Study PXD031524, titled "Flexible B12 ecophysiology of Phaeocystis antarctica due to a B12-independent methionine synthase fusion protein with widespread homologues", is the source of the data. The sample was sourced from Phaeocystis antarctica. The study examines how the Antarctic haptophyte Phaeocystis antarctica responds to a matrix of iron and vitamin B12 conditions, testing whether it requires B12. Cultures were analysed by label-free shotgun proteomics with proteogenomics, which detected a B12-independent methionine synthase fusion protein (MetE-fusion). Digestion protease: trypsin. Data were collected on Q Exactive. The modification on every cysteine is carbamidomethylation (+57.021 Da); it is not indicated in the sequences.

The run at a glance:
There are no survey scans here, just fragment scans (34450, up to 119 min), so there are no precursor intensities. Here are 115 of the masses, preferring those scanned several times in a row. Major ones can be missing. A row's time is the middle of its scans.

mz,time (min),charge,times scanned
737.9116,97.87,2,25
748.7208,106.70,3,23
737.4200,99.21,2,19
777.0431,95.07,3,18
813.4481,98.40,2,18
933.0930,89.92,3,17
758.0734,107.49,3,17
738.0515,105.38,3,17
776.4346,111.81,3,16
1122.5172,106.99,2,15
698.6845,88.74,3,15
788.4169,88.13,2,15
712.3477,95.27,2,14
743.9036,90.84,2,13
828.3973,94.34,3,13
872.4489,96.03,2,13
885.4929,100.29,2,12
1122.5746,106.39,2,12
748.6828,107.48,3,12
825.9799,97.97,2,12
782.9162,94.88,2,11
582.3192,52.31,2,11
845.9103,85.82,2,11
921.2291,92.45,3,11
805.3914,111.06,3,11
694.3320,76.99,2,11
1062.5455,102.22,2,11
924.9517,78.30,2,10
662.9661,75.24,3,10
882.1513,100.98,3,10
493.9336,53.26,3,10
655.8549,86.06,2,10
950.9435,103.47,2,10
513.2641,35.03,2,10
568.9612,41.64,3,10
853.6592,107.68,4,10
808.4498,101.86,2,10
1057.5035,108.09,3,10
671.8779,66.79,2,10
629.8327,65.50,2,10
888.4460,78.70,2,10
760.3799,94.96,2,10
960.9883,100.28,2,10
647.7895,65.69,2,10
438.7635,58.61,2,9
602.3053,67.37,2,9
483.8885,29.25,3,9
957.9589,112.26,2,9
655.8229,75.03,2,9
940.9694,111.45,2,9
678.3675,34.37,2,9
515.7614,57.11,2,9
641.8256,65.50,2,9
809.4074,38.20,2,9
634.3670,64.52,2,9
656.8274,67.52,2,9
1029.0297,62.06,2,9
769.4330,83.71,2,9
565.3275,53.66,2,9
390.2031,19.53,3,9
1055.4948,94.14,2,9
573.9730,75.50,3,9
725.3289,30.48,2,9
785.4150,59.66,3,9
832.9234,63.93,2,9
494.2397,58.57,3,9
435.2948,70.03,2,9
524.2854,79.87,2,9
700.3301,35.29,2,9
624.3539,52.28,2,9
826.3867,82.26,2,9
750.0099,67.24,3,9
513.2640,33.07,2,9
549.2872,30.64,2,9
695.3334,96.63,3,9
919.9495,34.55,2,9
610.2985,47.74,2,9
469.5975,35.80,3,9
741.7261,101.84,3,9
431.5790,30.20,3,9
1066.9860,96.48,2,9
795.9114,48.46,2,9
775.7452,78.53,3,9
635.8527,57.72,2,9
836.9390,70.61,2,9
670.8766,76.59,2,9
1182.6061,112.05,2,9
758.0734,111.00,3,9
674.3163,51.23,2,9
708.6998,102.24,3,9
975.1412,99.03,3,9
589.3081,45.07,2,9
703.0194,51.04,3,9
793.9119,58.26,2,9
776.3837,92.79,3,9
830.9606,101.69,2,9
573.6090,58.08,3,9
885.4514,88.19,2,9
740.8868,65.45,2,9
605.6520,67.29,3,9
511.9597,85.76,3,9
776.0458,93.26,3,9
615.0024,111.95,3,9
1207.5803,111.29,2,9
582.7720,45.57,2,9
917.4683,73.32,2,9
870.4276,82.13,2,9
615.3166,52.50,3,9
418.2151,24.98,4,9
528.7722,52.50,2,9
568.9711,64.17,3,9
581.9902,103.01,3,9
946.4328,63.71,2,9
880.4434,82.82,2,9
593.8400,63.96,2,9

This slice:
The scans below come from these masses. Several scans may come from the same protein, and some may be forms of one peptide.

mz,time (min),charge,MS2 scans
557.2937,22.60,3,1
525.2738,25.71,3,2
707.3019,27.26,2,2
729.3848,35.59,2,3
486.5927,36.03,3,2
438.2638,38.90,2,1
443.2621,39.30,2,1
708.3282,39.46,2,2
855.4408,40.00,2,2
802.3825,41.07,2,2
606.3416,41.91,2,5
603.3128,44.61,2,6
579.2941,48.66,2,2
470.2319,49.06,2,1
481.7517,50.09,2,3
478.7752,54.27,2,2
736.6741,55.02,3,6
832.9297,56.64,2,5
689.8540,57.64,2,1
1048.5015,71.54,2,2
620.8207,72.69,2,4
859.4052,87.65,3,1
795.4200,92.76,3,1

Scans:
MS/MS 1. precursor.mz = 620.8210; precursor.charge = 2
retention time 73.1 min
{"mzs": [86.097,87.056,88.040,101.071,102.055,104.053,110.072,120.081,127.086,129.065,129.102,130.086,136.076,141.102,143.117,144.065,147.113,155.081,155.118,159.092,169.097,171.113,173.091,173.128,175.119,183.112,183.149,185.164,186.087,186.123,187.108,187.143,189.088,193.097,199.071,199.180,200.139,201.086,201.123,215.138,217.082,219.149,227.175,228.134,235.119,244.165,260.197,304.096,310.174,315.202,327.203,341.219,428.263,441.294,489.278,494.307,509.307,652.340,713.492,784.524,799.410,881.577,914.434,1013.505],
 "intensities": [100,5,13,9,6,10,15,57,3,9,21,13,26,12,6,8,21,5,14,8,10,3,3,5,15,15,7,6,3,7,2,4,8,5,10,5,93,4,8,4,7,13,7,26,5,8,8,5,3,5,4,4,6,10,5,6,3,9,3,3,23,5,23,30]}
Possible identities:
1. NIVDFYNLSR, 0.99
Interpreted peaks:
L/I immonium	86.097
a2+	200.139
F immonium	120.081
y8+	1013.505
b2+	228.134
Y immonium	136.076
y7+	914.434
y6+	799.410
LS-H2O internal	183.112
y1+	175.119
D immonium	88.040
y5+	652.340
LS internal	201.123
LS-CO internal	173.128
y4+	489.278
a1+	87.056
b3+	327.203
b3-NH3+	310.174

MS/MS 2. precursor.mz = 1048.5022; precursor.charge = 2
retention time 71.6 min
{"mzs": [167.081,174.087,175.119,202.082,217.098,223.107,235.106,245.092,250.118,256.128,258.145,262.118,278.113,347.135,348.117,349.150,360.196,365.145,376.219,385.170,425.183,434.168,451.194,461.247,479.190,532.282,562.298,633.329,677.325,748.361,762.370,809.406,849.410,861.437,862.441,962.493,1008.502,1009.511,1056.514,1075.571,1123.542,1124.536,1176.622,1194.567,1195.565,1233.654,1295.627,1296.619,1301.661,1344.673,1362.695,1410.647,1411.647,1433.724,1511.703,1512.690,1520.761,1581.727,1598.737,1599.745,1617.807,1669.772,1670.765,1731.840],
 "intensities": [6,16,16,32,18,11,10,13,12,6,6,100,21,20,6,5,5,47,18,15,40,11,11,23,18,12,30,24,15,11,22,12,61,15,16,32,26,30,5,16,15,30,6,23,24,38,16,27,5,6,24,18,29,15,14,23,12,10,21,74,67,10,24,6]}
Possible identities:
1. NSYNPSAEGTLITADWTQK, 0.99
Interpreted peaks:
y15+	1617.807
y7+	849.410
b3+	365.145
y11+	1233.654
b2+	202.082
y8+	962.493
y4+	562.298
y12+	1362.695
b3-H2O+	347.135
b4+	479.190
y3+	376.219
a2+	174.087
y9+	1075.571
y5+	677.325
PSAE internal	385.170
y13+	1433.724
y14+	1520.761
y15++	809.406
y6+	748.361
a4+	451.194
y12-H2O+	1344.673
y2-NH3+	258.145
PSA internal	256.128
y16+	1731.840
y10+	1176.622
b3-NH3+	348.117

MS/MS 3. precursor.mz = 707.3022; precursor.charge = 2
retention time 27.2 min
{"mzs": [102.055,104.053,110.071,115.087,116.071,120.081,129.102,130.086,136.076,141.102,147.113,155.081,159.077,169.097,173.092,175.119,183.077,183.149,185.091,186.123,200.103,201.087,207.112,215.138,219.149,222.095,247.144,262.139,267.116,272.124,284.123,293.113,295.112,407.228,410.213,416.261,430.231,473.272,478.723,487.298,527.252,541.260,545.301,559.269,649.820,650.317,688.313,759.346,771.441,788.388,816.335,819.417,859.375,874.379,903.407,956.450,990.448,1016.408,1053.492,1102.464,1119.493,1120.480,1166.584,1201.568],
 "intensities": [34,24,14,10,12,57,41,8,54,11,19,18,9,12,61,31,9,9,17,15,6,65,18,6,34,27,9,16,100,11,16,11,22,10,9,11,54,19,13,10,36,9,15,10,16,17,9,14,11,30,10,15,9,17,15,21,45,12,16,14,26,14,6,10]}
Possible identities:
1. MYESDGADEVAAR, 0.99
Interpreted peaks:
a2+	267.116
Y immonium	136.076
y10+	990.448
E immonium	102.055
y1+	175.119
y8+	788.388
y11+	1119.493
M immonium	104.053
b2+	295.112
y9+	903.407
y5+	545.301
y11-NH3+	1102.464
y4+	416.261

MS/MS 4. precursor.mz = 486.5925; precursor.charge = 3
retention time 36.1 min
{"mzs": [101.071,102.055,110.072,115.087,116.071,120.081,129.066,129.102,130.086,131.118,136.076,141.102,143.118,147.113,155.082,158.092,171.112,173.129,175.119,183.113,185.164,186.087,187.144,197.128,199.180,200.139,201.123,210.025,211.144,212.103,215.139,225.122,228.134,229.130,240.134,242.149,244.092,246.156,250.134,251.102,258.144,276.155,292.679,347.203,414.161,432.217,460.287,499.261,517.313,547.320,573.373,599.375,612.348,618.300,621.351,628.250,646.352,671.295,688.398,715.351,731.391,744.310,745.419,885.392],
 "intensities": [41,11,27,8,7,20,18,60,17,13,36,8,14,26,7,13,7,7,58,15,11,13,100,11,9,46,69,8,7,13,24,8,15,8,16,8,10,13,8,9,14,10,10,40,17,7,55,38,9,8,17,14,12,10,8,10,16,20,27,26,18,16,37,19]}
Possible identities:
1. KEPNSDVDIITAR, 0.99
Interpreted peaks:
y1+	175.119
y4+	460.287
y3+	347.203
y6+	688.398
b6+	671.295
b8+	885.392
PNSD internal	414.161
y5+	573.373
b2-H2O+	240.134
b2+	258.144
y1-NH3+	158.092
y2+	246.156
E immonium	102.055
y2-NH3+	229.130

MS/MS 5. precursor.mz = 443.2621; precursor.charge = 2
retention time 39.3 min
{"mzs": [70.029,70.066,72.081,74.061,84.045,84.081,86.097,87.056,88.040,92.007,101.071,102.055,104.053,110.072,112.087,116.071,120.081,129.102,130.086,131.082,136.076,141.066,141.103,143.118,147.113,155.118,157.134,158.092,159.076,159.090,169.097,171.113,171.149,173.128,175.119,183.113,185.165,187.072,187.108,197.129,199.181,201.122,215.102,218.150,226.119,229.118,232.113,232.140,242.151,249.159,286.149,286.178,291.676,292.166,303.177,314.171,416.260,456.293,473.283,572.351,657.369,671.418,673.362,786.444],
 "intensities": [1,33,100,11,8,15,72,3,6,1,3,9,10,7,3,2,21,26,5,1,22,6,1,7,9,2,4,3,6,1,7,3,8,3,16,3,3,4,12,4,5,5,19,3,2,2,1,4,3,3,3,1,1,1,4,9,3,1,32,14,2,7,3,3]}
Possible identities:
1. VDVVGLAGR, 0.99
Interpreted peaks:
V immonium	72.081
L/I immonium	86.097
y5+	473.283
b2+	215.102
y1+	175.119
y6+	572.351
a2+	187.108
b3+	314.171
GL-CO internal	143.118
y7+	671.418
D immonium	88.040
y3+	303.177
y2+	232.140
y1-NH3+	158.092
y3-NH3+	286.149
GL internal	171.113
y8+	786.444
R-NH3 immonium	112.087
GLA internal	242.151
y4+	416.260
a3+	286.178

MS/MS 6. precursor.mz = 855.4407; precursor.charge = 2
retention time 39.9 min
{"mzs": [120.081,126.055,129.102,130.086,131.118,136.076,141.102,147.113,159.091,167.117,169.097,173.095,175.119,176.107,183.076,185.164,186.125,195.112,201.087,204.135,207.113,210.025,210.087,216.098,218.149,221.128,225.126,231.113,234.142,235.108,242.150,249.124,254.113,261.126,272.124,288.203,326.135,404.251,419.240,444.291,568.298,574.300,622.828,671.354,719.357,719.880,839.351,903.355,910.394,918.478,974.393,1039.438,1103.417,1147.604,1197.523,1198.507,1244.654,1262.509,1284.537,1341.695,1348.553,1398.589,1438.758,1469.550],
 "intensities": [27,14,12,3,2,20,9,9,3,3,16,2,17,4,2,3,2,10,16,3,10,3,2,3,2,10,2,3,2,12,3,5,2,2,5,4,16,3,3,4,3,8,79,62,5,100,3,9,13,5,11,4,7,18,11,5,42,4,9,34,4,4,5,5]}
Possible identities:
1. AEAPPPPASALSSATSGAK, 0.90
Interpreted peaks:
y16++	719.880
y14++	622.828
y15++	671.354
y14+	1244.654
y15+	1341.695
y13+	1147.604
AP internal	169.097
b2+	201.087
y1-H2O+	129.102
PP internal	195.112
AP-CO internal	141.102
y1+	147.113
y13++	574.300
b3+	272.124
y16+	1438.758
PP-CO internal	167.117
SGA internal	216.098
y1-NH3+	130.086
b3-H2O+	254.113
y2+	218.149
b2-H2O+	183.076
a2+	173.095

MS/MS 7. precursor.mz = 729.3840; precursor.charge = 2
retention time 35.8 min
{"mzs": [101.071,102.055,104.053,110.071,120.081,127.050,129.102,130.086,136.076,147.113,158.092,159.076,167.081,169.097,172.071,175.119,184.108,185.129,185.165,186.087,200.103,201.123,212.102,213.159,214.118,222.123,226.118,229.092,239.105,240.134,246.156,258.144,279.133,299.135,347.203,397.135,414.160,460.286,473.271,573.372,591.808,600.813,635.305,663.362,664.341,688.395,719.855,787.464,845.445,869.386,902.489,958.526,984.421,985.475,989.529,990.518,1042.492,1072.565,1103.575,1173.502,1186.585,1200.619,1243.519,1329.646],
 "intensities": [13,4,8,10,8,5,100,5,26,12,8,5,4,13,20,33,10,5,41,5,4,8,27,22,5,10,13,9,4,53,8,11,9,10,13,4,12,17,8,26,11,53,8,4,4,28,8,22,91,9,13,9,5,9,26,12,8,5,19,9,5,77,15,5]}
The same neutral mass as scan 4, at another charge and at about the same time. Shared peaks include that scan's b2+, y1+, y2+, y3+, y4+, y5+ and y6+.
Possible identities:
1. KEPNSDVDIITAR, 0.99
Interpreted peaks:
y11+	1200.619
b2-H2O+	240.134
y11++	600.813
y1+	175.119
y6+	688.395
y9+	989.529
y5+	573.372
y7+	787.464
y10+	1103.575
y4+	460.286
y3+	347.203
y8+	902.489
PNSD internal	414.160
y11-H2O++	591.808
b2+	258.144
PNS internal	299.135
y1-NH3+	158.092
y2+	246.156
y12+	1329.646
E immonium	102.055

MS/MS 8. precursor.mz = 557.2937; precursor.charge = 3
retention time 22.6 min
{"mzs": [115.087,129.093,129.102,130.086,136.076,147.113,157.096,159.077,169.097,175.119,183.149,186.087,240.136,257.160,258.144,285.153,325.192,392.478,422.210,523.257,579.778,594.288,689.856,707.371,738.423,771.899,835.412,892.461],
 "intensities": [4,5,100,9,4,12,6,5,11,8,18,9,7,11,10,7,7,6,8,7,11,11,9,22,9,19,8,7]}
Possible identities:
1. KVGQVHEGQLATM[Oxidation]QK, 0.99
Interpreted peaks:
y1-H2O+	129.102
y6+	707.371
y1+	147.113
y10++	579.778
y2-H2O+	257.160
y5+	594.288
y2-NH3+	258.144
y1-NH3+	130.086
b13-NH3++	689.856
y3+	422.210
y8+	892.461
y4+	523.257
b6++	325.192
VGQ internal	285.153

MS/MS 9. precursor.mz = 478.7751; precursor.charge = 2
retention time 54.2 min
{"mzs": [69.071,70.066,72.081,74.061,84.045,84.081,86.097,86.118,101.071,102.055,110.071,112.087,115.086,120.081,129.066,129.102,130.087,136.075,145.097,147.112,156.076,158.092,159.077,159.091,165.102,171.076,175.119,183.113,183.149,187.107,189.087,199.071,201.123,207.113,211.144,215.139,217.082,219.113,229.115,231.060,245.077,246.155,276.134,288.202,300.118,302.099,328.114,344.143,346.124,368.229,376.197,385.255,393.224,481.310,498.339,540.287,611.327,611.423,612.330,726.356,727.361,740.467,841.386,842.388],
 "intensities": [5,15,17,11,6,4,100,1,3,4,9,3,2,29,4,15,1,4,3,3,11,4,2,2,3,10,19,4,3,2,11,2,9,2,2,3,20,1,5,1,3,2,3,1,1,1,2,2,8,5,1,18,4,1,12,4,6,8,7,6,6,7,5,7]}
Possible identities:
1. TDELLPLR, 0.99
Interpreted peaks:
L/I immonium	86.097
b2+	217.082
y1+	175.119
y3+	385.255
P immonium	70.066
y4+	498.339
a2+	189.087
a1+	74.061
b3+	346.124
y5+	611.423
y6+	740.467
E-H2O immonium	84.045
y3-NH3+	368.229
E immonium	102.055
y1-NH3+	158.092
R-NH3 immonium	112.087
DE internal	245.077
LP-CO internal	183.149
LP internal	211.144
b3-H2O+	328.114
b2-H2O+	199.071
y2+	288.202
y4-NH3+	481.310

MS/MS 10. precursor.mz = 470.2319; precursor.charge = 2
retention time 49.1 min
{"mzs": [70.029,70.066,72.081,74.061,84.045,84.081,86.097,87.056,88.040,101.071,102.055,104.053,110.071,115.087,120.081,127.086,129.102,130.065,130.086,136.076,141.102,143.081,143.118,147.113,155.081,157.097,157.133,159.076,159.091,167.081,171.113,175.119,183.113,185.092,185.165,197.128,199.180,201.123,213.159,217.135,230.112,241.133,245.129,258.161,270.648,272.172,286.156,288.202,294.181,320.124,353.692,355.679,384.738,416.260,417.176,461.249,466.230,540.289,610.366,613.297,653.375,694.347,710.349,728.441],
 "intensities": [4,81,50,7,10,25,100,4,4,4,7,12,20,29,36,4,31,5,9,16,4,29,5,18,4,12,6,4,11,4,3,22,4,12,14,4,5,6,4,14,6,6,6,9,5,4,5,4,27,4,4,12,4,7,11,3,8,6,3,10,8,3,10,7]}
Possible identities:
1. AASPFGDFK, 0.99
Interpreted peaks:
P immonium	70.066
F immonium	120.081
y1-H2O+	129.102
a2+	115.087
b2+	143.081
y2+	294.181
K-NH3 immonium	84.081
y1+	147.113
y6++	355.679
PFGD internal	417.176
y5+	613.297
y6+	710.349
y1-NH3+	130.086
y4+	466.230
b3+	230.112
FGD internal	320.124
D immonium	88.040

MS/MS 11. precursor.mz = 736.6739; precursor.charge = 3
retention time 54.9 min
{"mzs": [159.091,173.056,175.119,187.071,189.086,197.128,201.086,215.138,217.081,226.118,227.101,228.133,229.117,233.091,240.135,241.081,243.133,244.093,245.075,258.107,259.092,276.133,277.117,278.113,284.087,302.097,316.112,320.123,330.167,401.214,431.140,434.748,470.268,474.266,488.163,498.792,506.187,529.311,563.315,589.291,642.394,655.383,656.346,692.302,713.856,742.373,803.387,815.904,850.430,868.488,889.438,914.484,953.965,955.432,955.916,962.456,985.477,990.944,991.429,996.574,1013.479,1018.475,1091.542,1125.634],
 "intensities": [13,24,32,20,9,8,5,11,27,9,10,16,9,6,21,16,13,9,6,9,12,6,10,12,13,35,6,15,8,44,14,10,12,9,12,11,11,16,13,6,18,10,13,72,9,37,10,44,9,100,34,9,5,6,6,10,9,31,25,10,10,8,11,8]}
Possible identities:
1. VQAGPSNQEWASQVDDEGLR + a sodium ion in place of a proton (+21.982 Da) (site open), 0.40
2. none of these, 0.60
Interpreted peaks:
y1+	175.119
y18++	990.944
b2+	228.133
W immonium	159.091
y7+	803.387
y4+	474.266
y9+	1018.475
y5+	589.291

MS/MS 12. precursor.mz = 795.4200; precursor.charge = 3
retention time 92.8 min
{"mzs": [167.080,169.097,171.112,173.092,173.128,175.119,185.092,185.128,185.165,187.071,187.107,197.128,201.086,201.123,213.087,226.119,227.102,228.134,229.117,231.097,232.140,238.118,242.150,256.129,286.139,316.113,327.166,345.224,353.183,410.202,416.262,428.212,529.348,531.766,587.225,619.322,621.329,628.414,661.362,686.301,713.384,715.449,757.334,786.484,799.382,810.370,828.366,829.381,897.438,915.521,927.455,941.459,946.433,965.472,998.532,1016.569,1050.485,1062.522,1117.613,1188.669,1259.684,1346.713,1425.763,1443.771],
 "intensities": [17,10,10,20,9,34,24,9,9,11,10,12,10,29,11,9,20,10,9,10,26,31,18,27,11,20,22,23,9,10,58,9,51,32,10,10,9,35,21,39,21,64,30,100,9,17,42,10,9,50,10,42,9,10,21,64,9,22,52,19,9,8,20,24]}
Possible identities:
1. AAEGEEVAALPSAATTEASVLALGR, 0.90
Interpreted peaks:
y8+	786.484
y10+	1016.569
y7+	715.449
y4+	416.262
y11+	1117.613
y5+	529.348
y9+	915.521
b10+	941.459
b9+	828.366
b7+	686.301
y6+	628.414
y1+	175.119
PSA-H2O internal	238.118
b8+	757.334
EV-CO internal	201.123
PSA internal	256.129
y2+	232.140
PS internal	185.092
y15+	1443.771
y3+	345.224
PSAA internal	327.166
y15-H2O++	713.384
AT internal	173.092
y15-H2O+	1425.763
EGE internal	316.113
y12+	1188.669
VAA internal	242.150
PS-H2O internal	167.080
b9-H2O+	810.370
EG internal	187.071
TE-H2O internal	213.087
AE internal	201.086
TE internal	231.097
VA internal	171.112
b6+	587.225
SV-H2O internal	169.097
SV internal	187.107
EV internal	229.117
y13+	1259.684
AL internal	185.128
PSAAT internal	428.212
y14+	1346.713

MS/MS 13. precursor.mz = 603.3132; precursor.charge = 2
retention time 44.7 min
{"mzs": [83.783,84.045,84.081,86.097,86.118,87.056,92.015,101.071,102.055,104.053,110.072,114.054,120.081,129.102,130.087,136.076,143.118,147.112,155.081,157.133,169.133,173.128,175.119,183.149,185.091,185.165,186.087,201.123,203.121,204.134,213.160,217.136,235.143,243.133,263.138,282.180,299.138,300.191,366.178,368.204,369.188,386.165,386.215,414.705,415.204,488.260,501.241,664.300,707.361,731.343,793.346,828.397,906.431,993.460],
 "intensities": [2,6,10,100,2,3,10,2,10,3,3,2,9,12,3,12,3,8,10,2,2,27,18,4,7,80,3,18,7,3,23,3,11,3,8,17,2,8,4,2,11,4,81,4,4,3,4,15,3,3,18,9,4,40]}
Possible identities:
1. VISIEYDPNR, 0.99
Interpreted peaks:
L/I immonium	86.097
y3+	386.215
a2+	185.165
y8+	993.460
IS-CO internal	173.128
b2+	213.160
IS internal	201.123
y6+	793.346
y1+	175.119
b3-H2O+	282.180
y5+	664.300
Y immonium	136.076
y3-NH3+	369.188
E immonium	102.055
b3+	300.191
E-H2O immonium	84.045
y7+	906.431
y4+	501.241
N immonium	87.056
IE internal	243.133
y3-H2O+	368.204

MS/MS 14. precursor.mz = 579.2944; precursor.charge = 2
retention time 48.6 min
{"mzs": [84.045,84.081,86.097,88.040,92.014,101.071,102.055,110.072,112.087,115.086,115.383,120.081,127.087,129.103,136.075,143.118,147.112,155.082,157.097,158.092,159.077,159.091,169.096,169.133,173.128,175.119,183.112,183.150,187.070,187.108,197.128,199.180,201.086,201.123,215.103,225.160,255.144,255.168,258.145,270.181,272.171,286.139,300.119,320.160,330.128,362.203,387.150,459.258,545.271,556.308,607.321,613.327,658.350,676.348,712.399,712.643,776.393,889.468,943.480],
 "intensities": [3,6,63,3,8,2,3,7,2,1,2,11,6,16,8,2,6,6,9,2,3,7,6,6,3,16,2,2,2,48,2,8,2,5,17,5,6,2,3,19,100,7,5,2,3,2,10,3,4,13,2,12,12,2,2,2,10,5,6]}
Possible identities:
1. DVDGILSADPR, 0.99
Interpreted peaks:
y2+	272.171
L/I immonium	86.097
a2+	187.108
b2+	215.103
y1+	175.119
b6+	613.327
y6+	658.350
b4+	387.150
DGI internal	286.139
y9+	943.480
y2-NH3+	255.144
LS internal	201.123
y5+	545.271
a1+	88.040
SA internal	159.077
b3+	330.128
LS-CO internal	173.128
LS-H2O internal	183.112
R-NH3 immonium	112.087
y1-NH3+	158.092
AD internal	187.070

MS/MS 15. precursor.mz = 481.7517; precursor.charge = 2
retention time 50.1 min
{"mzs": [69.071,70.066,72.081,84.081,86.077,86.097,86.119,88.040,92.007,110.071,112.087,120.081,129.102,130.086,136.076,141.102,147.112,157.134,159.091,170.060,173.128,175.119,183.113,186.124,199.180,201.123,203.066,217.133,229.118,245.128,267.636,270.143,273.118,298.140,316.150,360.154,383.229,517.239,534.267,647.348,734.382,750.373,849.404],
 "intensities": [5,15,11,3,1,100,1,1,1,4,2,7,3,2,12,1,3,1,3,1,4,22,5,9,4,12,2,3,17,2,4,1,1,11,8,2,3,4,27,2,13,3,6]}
Possible identities:
1. IDSLPFDR, 0.99
Interpreted peaks:
L/I immonium	86.097
y4+	534.267
y1+	175.119
b2+	229.118
P immonium	70.066
y6+	734.382
a2+	201.123
b3-H2O+	298.140
b3+	316.150
F immonium	120.081
y7+	849.404
y4++	267.636
y4-NH3+	517.239
PF-CO internal	217.133
PFD internal	360.154
R-NH3 immonium	112.087
PF internal	245.128
y5+	647.348
DS internal	203.066
y2-NH3+	273.118
D immonium	88.040

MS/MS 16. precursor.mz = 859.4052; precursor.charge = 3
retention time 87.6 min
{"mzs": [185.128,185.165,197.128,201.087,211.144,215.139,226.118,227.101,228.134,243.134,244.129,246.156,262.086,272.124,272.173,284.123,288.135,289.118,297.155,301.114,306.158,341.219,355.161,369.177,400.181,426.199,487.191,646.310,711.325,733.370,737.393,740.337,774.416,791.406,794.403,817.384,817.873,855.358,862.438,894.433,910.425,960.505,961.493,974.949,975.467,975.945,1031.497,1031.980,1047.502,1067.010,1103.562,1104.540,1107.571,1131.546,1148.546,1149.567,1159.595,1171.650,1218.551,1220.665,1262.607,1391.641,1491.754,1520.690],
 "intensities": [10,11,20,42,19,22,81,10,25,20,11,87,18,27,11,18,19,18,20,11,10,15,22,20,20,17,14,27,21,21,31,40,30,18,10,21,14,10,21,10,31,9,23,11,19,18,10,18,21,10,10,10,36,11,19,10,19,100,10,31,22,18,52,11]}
Possible identities:
1. AATAEALEWLEENTSADKGEVDAR, 0.99
Interpreted peaks:
y2+	246.156
b3-H2O+	226.118
y16++	910.425
y7+	774.416
AEA internal	272.124
y6+	646.310
y12+	1262.607
y15++	817.384
y10+	1047.502
b4-H2O+	297.155
y11+	1148.546
y13+	1391.641
b5-H2O+	426.199
b3+	244.129
y20++	1131.546
y17++	974.949
y14+	1520.690
y18++	1031.497
y19++	1067.010

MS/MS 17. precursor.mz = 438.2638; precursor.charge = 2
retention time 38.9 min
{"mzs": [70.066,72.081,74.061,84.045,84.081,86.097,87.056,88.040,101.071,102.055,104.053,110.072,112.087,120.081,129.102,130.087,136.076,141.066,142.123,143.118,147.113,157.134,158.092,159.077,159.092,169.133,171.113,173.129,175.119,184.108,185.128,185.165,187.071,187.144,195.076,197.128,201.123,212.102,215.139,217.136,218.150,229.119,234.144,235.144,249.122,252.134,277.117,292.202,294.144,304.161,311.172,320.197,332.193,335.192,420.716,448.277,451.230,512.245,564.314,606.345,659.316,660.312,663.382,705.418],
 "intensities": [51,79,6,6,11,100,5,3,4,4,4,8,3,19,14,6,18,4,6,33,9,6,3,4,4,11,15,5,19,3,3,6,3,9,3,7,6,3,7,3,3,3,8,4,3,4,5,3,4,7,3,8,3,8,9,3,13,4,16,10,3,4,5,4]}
Possible identities:
1. GLVSAITSK, 0.99
Interpreted peaks:
L/I immonium	86.097
V immonium	72.081
a2+	143.118
b2+	171.113
y1-H2O+	129.102
K-NH3 immonium	84.081
y6+	606.345
y1+	147.113
IT-CO internal	187.144
y3+	335.192
y2+	234.144
IT internal	215.139
IT-H2O internal	197.128
T immonium	74.061
AI-CO internal	157.134
y1-NH3+	130.087
SA-H2O internal	141.066
SA internal	159.077
y7+	705.418
AI internal	185.128
y4+	448.277

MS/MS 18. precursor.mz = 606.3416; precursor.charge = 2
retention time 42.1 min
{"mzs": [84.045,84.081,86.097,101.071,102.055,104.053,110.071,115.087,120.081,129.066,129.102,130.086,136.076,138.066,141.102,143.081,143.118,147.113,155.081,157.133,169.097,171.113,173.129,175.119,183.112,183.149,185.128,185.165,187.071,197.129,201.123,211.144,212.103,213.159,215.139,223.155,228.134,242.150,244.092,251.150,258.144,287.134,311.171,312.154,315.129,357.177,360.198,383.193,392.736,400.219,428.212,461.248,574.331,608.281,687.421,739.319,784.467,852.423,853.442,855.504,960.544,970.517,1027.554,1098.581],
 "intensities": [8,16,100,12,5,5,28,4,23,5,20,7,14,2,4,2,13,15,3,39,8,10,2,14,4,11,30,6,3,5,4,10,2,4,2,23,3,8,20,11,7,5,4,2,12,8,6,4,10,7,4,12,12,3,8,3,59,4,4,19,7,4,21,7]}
Possible identities:
1. LAGDAPLLTGQR, 0.99
Interpreted peaks:
L/I immonium	86.097
y7+	784.467
a2+	157.133
b2+	185.128
y10+	1027.554
AGD internal	244.092
y8+	855.504
y1+	175.119
y5+	574.331
AGDA internal	315.129
Q immonium	101.071
y4+	461.248
PL-CO internal	183.149
y7++	392.736
PL internal	211.144
AP internal	169.097
Q-NH3 immonium	84.045
b4+	357.177
b3+	242.150
y6+	687.421
a5+	400.219
y11+	1098.581
y3+	360.198
TGQ internal	287.134
LT-H2O internal	197.129
AG internal	129.066
b5+	428.212
y9+	970.517
AP-CO internal	141.102
DA internal	187.071
LT internal	215.139

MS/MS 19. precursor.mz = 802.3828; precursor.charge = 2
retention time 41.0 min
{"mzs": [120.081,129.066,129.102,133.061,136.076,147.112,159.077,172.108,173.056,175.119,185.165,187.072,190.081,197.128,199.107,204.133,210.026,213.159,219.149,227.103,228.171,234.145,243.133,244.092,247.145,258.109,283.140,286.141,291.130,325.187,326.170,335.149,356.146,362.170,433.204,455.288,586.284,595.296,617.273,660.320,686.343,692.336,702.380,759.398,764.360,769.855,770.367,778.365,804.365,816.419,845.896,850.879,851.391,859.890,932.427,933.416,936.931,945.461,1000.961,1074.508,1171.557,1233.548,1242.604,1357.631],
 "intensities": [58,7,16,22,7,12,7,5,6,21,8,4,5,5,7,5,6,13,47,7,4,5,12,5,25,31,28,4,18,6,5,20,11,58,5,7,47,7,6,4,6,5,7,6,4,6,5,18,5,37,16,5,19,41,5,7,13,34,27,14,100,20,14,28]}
Possible identities:
1. FVDAPEEGGPSTLER, 0.99
Interpreted peaks:
y11+	1171.557
b3+	362.170
F immonium	120.081
a2+	219.149
y11++	586.284
y8+	816.419
y9+	945.461
y13+	1357.631
b2+	247.145
y1+	175.119
y12+	1242.604
y10+	1074.508
LE internal	243.133
PEE internal	356.146
PE internal	227.103
PE-CO internal	199.107
DA-CO internal	159.077
y6+	702.380
y7+	759.398
b4+	433.204
EGG internal	244.092
DA internal	187.072
VDA internal	286.141

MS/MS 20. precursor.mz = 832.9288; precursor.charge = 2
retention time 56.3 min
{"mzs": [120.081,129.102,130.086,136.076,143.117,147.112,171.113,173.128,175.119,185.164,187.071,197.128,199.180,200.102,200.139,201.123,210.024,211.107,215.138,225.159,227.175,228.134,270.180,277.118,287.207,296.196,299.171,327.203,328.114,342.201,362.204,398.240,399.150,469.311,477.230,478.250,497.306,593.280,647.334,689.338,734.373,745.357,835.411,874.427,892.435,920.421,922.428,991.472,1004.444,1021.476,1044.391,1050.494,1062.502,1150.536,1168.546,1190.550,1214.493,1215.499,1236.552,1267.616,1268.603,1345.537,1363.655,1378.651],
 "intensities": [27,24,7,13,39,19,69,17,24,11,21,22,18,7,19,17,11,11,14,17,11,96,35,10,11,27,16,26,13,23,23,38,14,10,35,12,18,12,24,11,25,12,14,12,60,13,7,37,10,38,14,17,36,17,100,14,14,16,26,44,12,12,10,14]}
Possible identities:
1. AVVQVFEGTSGIDNTK, 0.99
Interpreted peaks:
y11+	1168.546
VQ internal	228.134
b2+	171.113
y9+	892.435
y12+	1267.616
a2+	143.117
y10+	1021.476
b4+	398.240
b3+	270.180
y4+	477.230
F immonium	120.081
VVQ internal	327.203
y7+	734.373
y6+	647.334
y1-H2O+	129.102
y3+	362.204
EG internal	187.071
VQ-CO internal	200.139
y1+	147.112
b5+	497.306
y11-H2O+	1150.536
y13-NH3+	1378.651
y8+	835.411
y9-H2O+	874.427
y13-H2O++	689.338
FE internal	277.118
a5+	469.311
y10-NH3+	1004.444
y1-NH3+	130.086

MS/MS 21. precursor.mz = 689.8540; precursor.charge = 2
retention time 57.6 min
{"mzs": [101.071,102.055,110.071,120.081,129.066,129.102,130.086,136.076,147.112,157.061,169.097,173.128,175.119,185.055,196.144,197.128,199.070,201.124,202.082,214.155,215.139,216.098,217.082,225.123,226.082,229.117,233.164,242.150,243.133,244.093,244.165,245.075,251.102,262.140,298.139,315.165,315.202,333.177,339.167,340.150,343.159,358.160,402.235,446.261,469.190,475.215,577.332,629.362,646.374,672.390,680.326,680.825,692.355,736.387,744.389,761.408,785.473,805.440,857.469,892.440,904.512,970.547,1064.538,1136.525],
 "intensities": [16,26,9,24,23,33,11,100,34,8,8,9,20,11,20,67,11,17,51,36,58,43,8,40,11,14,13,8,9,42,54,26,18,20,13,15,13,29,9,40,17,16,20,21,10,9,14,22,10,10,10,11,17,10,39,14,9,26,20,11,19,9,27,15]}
Possible identities:
1. SNICVIDITSTR, 0.99
Interpreted peaks:
b2+	202.082
y9+	1064.538
y7+	805.440
y1+	175.119
y8+	904.512
y6+	692.355
b3+	315.165
y5+	577.332
b3-NH3+	298.139
b2-NH3+	185.055
Another precursor seems to contribute: ELDYLDGAVSAPK (2+), giving y1+ 147.112, b2+ 243.133, y2+ 244.165, y3+ 315.202, b3+ 358.160, y4+ 402.235, y7+ 629.362, y8+ 744.389, y9+ 857.469

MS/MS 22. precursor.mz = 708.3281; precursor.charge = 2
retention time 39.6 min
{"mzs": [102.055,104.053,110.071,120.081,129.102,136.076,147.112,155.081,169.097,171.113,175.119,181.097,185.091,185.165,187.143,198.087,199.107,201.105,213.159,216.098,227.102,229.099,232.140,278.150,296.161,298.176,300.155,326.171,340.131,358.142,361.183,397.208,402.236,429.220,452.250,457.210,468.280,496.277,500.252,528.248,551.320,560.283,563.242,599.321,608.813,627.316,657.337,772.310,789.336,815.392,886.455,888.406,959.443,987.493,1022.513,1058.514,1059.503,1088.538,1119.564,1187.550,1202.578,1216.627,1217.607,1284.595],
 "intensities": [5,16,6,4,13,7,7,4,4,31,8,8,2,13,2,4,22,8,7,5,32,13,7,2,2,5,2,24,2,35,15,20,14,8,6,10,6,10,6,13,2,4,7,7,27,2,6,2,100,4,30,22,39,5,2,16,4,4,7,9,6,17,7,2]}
Possible identities:
1. MPEVAVPESDEGR, 0.99
Interpreted peaks:
y7+	789.336
y9+	959.443
b3+	358.142
PE internal	227.102
VA internal	171.113
PEV internal	326.171
PE-CO internal	199.107
y8+	888.406
PEVA internal	397.208
y10+	1058.514
M immonium	104.053
y3+	361.183
b5+	528.248
b2+	229.099
PEVAV internal	496.277
b4+	457.210
y11+	1187.550
a4+	429.220
a2+	201.105
y1+	175.119
y5+	563.242
y2+	232.140
a6+	599.321
a5+	500.252
E immonium	102.055
b6+	627.316
EVA internal	300.155
y12+	1284.595
b3-H2O+	340.131
y7-NH3+	772.310

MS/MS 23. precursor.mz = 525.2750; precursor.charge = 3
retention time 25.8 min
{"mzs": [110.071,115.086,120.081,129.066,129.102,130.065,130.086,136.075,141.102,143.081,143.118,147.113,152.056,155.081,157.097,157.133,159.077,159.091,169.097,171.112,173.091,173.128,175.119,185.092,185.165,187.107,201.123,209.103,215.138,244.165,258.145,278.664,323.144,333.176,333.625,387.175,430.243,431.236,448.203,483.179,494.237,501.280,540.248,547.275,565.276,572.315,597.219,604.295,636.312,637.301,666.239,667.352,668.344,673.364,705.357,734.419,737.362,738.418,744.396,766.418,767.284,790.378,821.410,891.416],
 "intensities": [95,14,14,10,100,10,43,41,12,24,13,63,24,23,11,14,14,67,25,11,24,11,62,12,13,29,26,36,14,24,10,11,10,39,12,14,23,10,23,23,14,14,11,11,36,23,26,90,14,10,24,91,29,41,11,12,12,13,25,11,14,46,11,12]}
Possible identities:
1. VERPGQVATAATM[Oxidation]AR, 0.99
Interpreted peaks:
b6+	667.352
y1+	175.119
y7-CH4SO+	673.364
y5+	565.276
a2+	201.123
y8-CH4SO+	744.396
y6-CH4SO+	572.315
y4-CH4SO+	430.243
y5-CH4SO+	501.280
y4+	494.237
y6+	636.312
y7+	737.362
b7+	766.418

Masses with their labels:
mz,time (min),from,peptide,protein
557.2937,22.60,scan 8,KVGQVHEGQLATM[Oxidation]QK,50S ribosomal protein L35 (A0A7S0H8E6)
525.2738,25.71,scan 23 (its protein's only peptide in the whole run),VERPGQVATAATM[Oxidation]AR,Phosphoribosyltransferase domain-containing protein (A0A7S0EHC0) (rests on one peptide)
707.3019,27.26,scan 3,MYESDGADEVAAR,4-hydroxy-tetrahydrodipicolinate reductase (A0A7S0ER89)
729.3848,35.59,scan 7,KEPNSDVDIITAR,rpl2
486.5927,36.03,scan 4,KEPNSDVDIITAR,rpl2
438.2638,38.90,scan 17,GLVSAITSK,aspartate kinase (A0A7S0EUU4)
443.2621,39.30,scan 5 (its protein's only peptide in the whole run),VDVVGLAGR,26S proteasome non-ATPase regulatory subunit RPN1 C-terminal domain-containing protein (A0A7S0HML4) (rests on one peptide)
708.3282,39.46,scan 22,MPEVAVPESDEGR,Chorismate synthase (A0A7S0NGB0)
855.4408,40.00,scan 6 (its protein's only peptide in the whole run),AEAPPPPASALSSATSGAK,Dolichyl-diphosphooligosaccharide--protein glycotransferase (A0A7S0HZT1) (rests on one peptide)
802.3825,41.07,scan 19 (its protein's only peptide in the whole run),FVDAPEEGGPSTLER,Calmodulin (A0A7S0H9Z9) (rests on one peptide)
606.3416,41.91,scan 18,LAGDAPLLTGQR,H(+)-transporting two-sector ATPase (A0A7S0HS40)
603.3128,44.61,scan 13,VISIEYDPNR,rpl2
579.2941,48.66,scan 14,DVDGILSADPR,aspartate kinase (A0A7S0EUU4)
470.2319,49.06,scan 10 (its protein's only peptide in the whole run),AASPFGDFK,Uncharacterized protein (A0A7S0HQW0) (rests on one peptide)
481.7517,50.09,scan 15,IDSLPFDR,Uncharacterized protein (A0A7S0HJ62)
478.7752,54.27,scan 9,TDELLPLR,Chorismate synthase (A0A7S0NGB0)
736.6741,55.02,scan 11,"VQAGPSNQEWASQVDDEGLR and a sodium ion in place of a proton (+21.982 Da), position not fixed by the fragments (only a guess)","aspartate kinase (A0A7S0EUU4), if the peptide is right"
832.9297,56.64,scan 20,AVVQVFEGTSGIDNTK,ATPase F1/V1/A1 complex alpha/beta subunit N-terminal domain-containing protein (A0A7S0HCX8)
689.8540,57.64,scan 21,SNICVIDITSTR,aspartate kinase (A0A7S0EUU4)
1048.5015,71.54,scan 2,NSYNPSAEGTLITADWTQK,aspartate kinase (A0A7S0EUU4)
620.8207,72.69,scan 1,NIVDFYNLSR,H(+)-transporting two-sector ATPase (A0A7S0HS40)
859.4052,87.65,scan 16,AATAEALEWLEENTSADKGEVDAR,Molecular chaperone DnaK (A0A7S0EIE2)
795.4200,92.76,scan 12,AAEGEEVAALPSAATTEASVLALGR,Aspartate/glutamate/uridylate kinase domain-containing protein (A0A7S0EQS7)

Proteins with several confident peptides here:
- Scans 1 and 18: 2 peptides of H(+)-transporting two-sector ATPase (PANT1444_LOCUS12218, A0A7S0HS40). These scans cover residues 206-217 and 528-537 of its 600 residues.
- Scans 2, 14, 17 and 21: 4 peptides of aspartate kinase (PANT1444_LOCUS13480, A0A7S0EUU4). These scans cover residues 21-31 and 77-116 of its 289 residues. Scan 11 may belong here too.
- Scans 4, 7 and 13: 2 peptides of Large ribosomal subunit protein uL2m (rpl2, G9FI66). These scans cover residues 70-92 of its 280 residues.
- Scans 9 and 22: 2 peptides of Chorismate synthase (PANT1444_LOCUS21661, A0A7S0NGB0). These scans cover residues 163-175 and 269-276 of its 495 residues.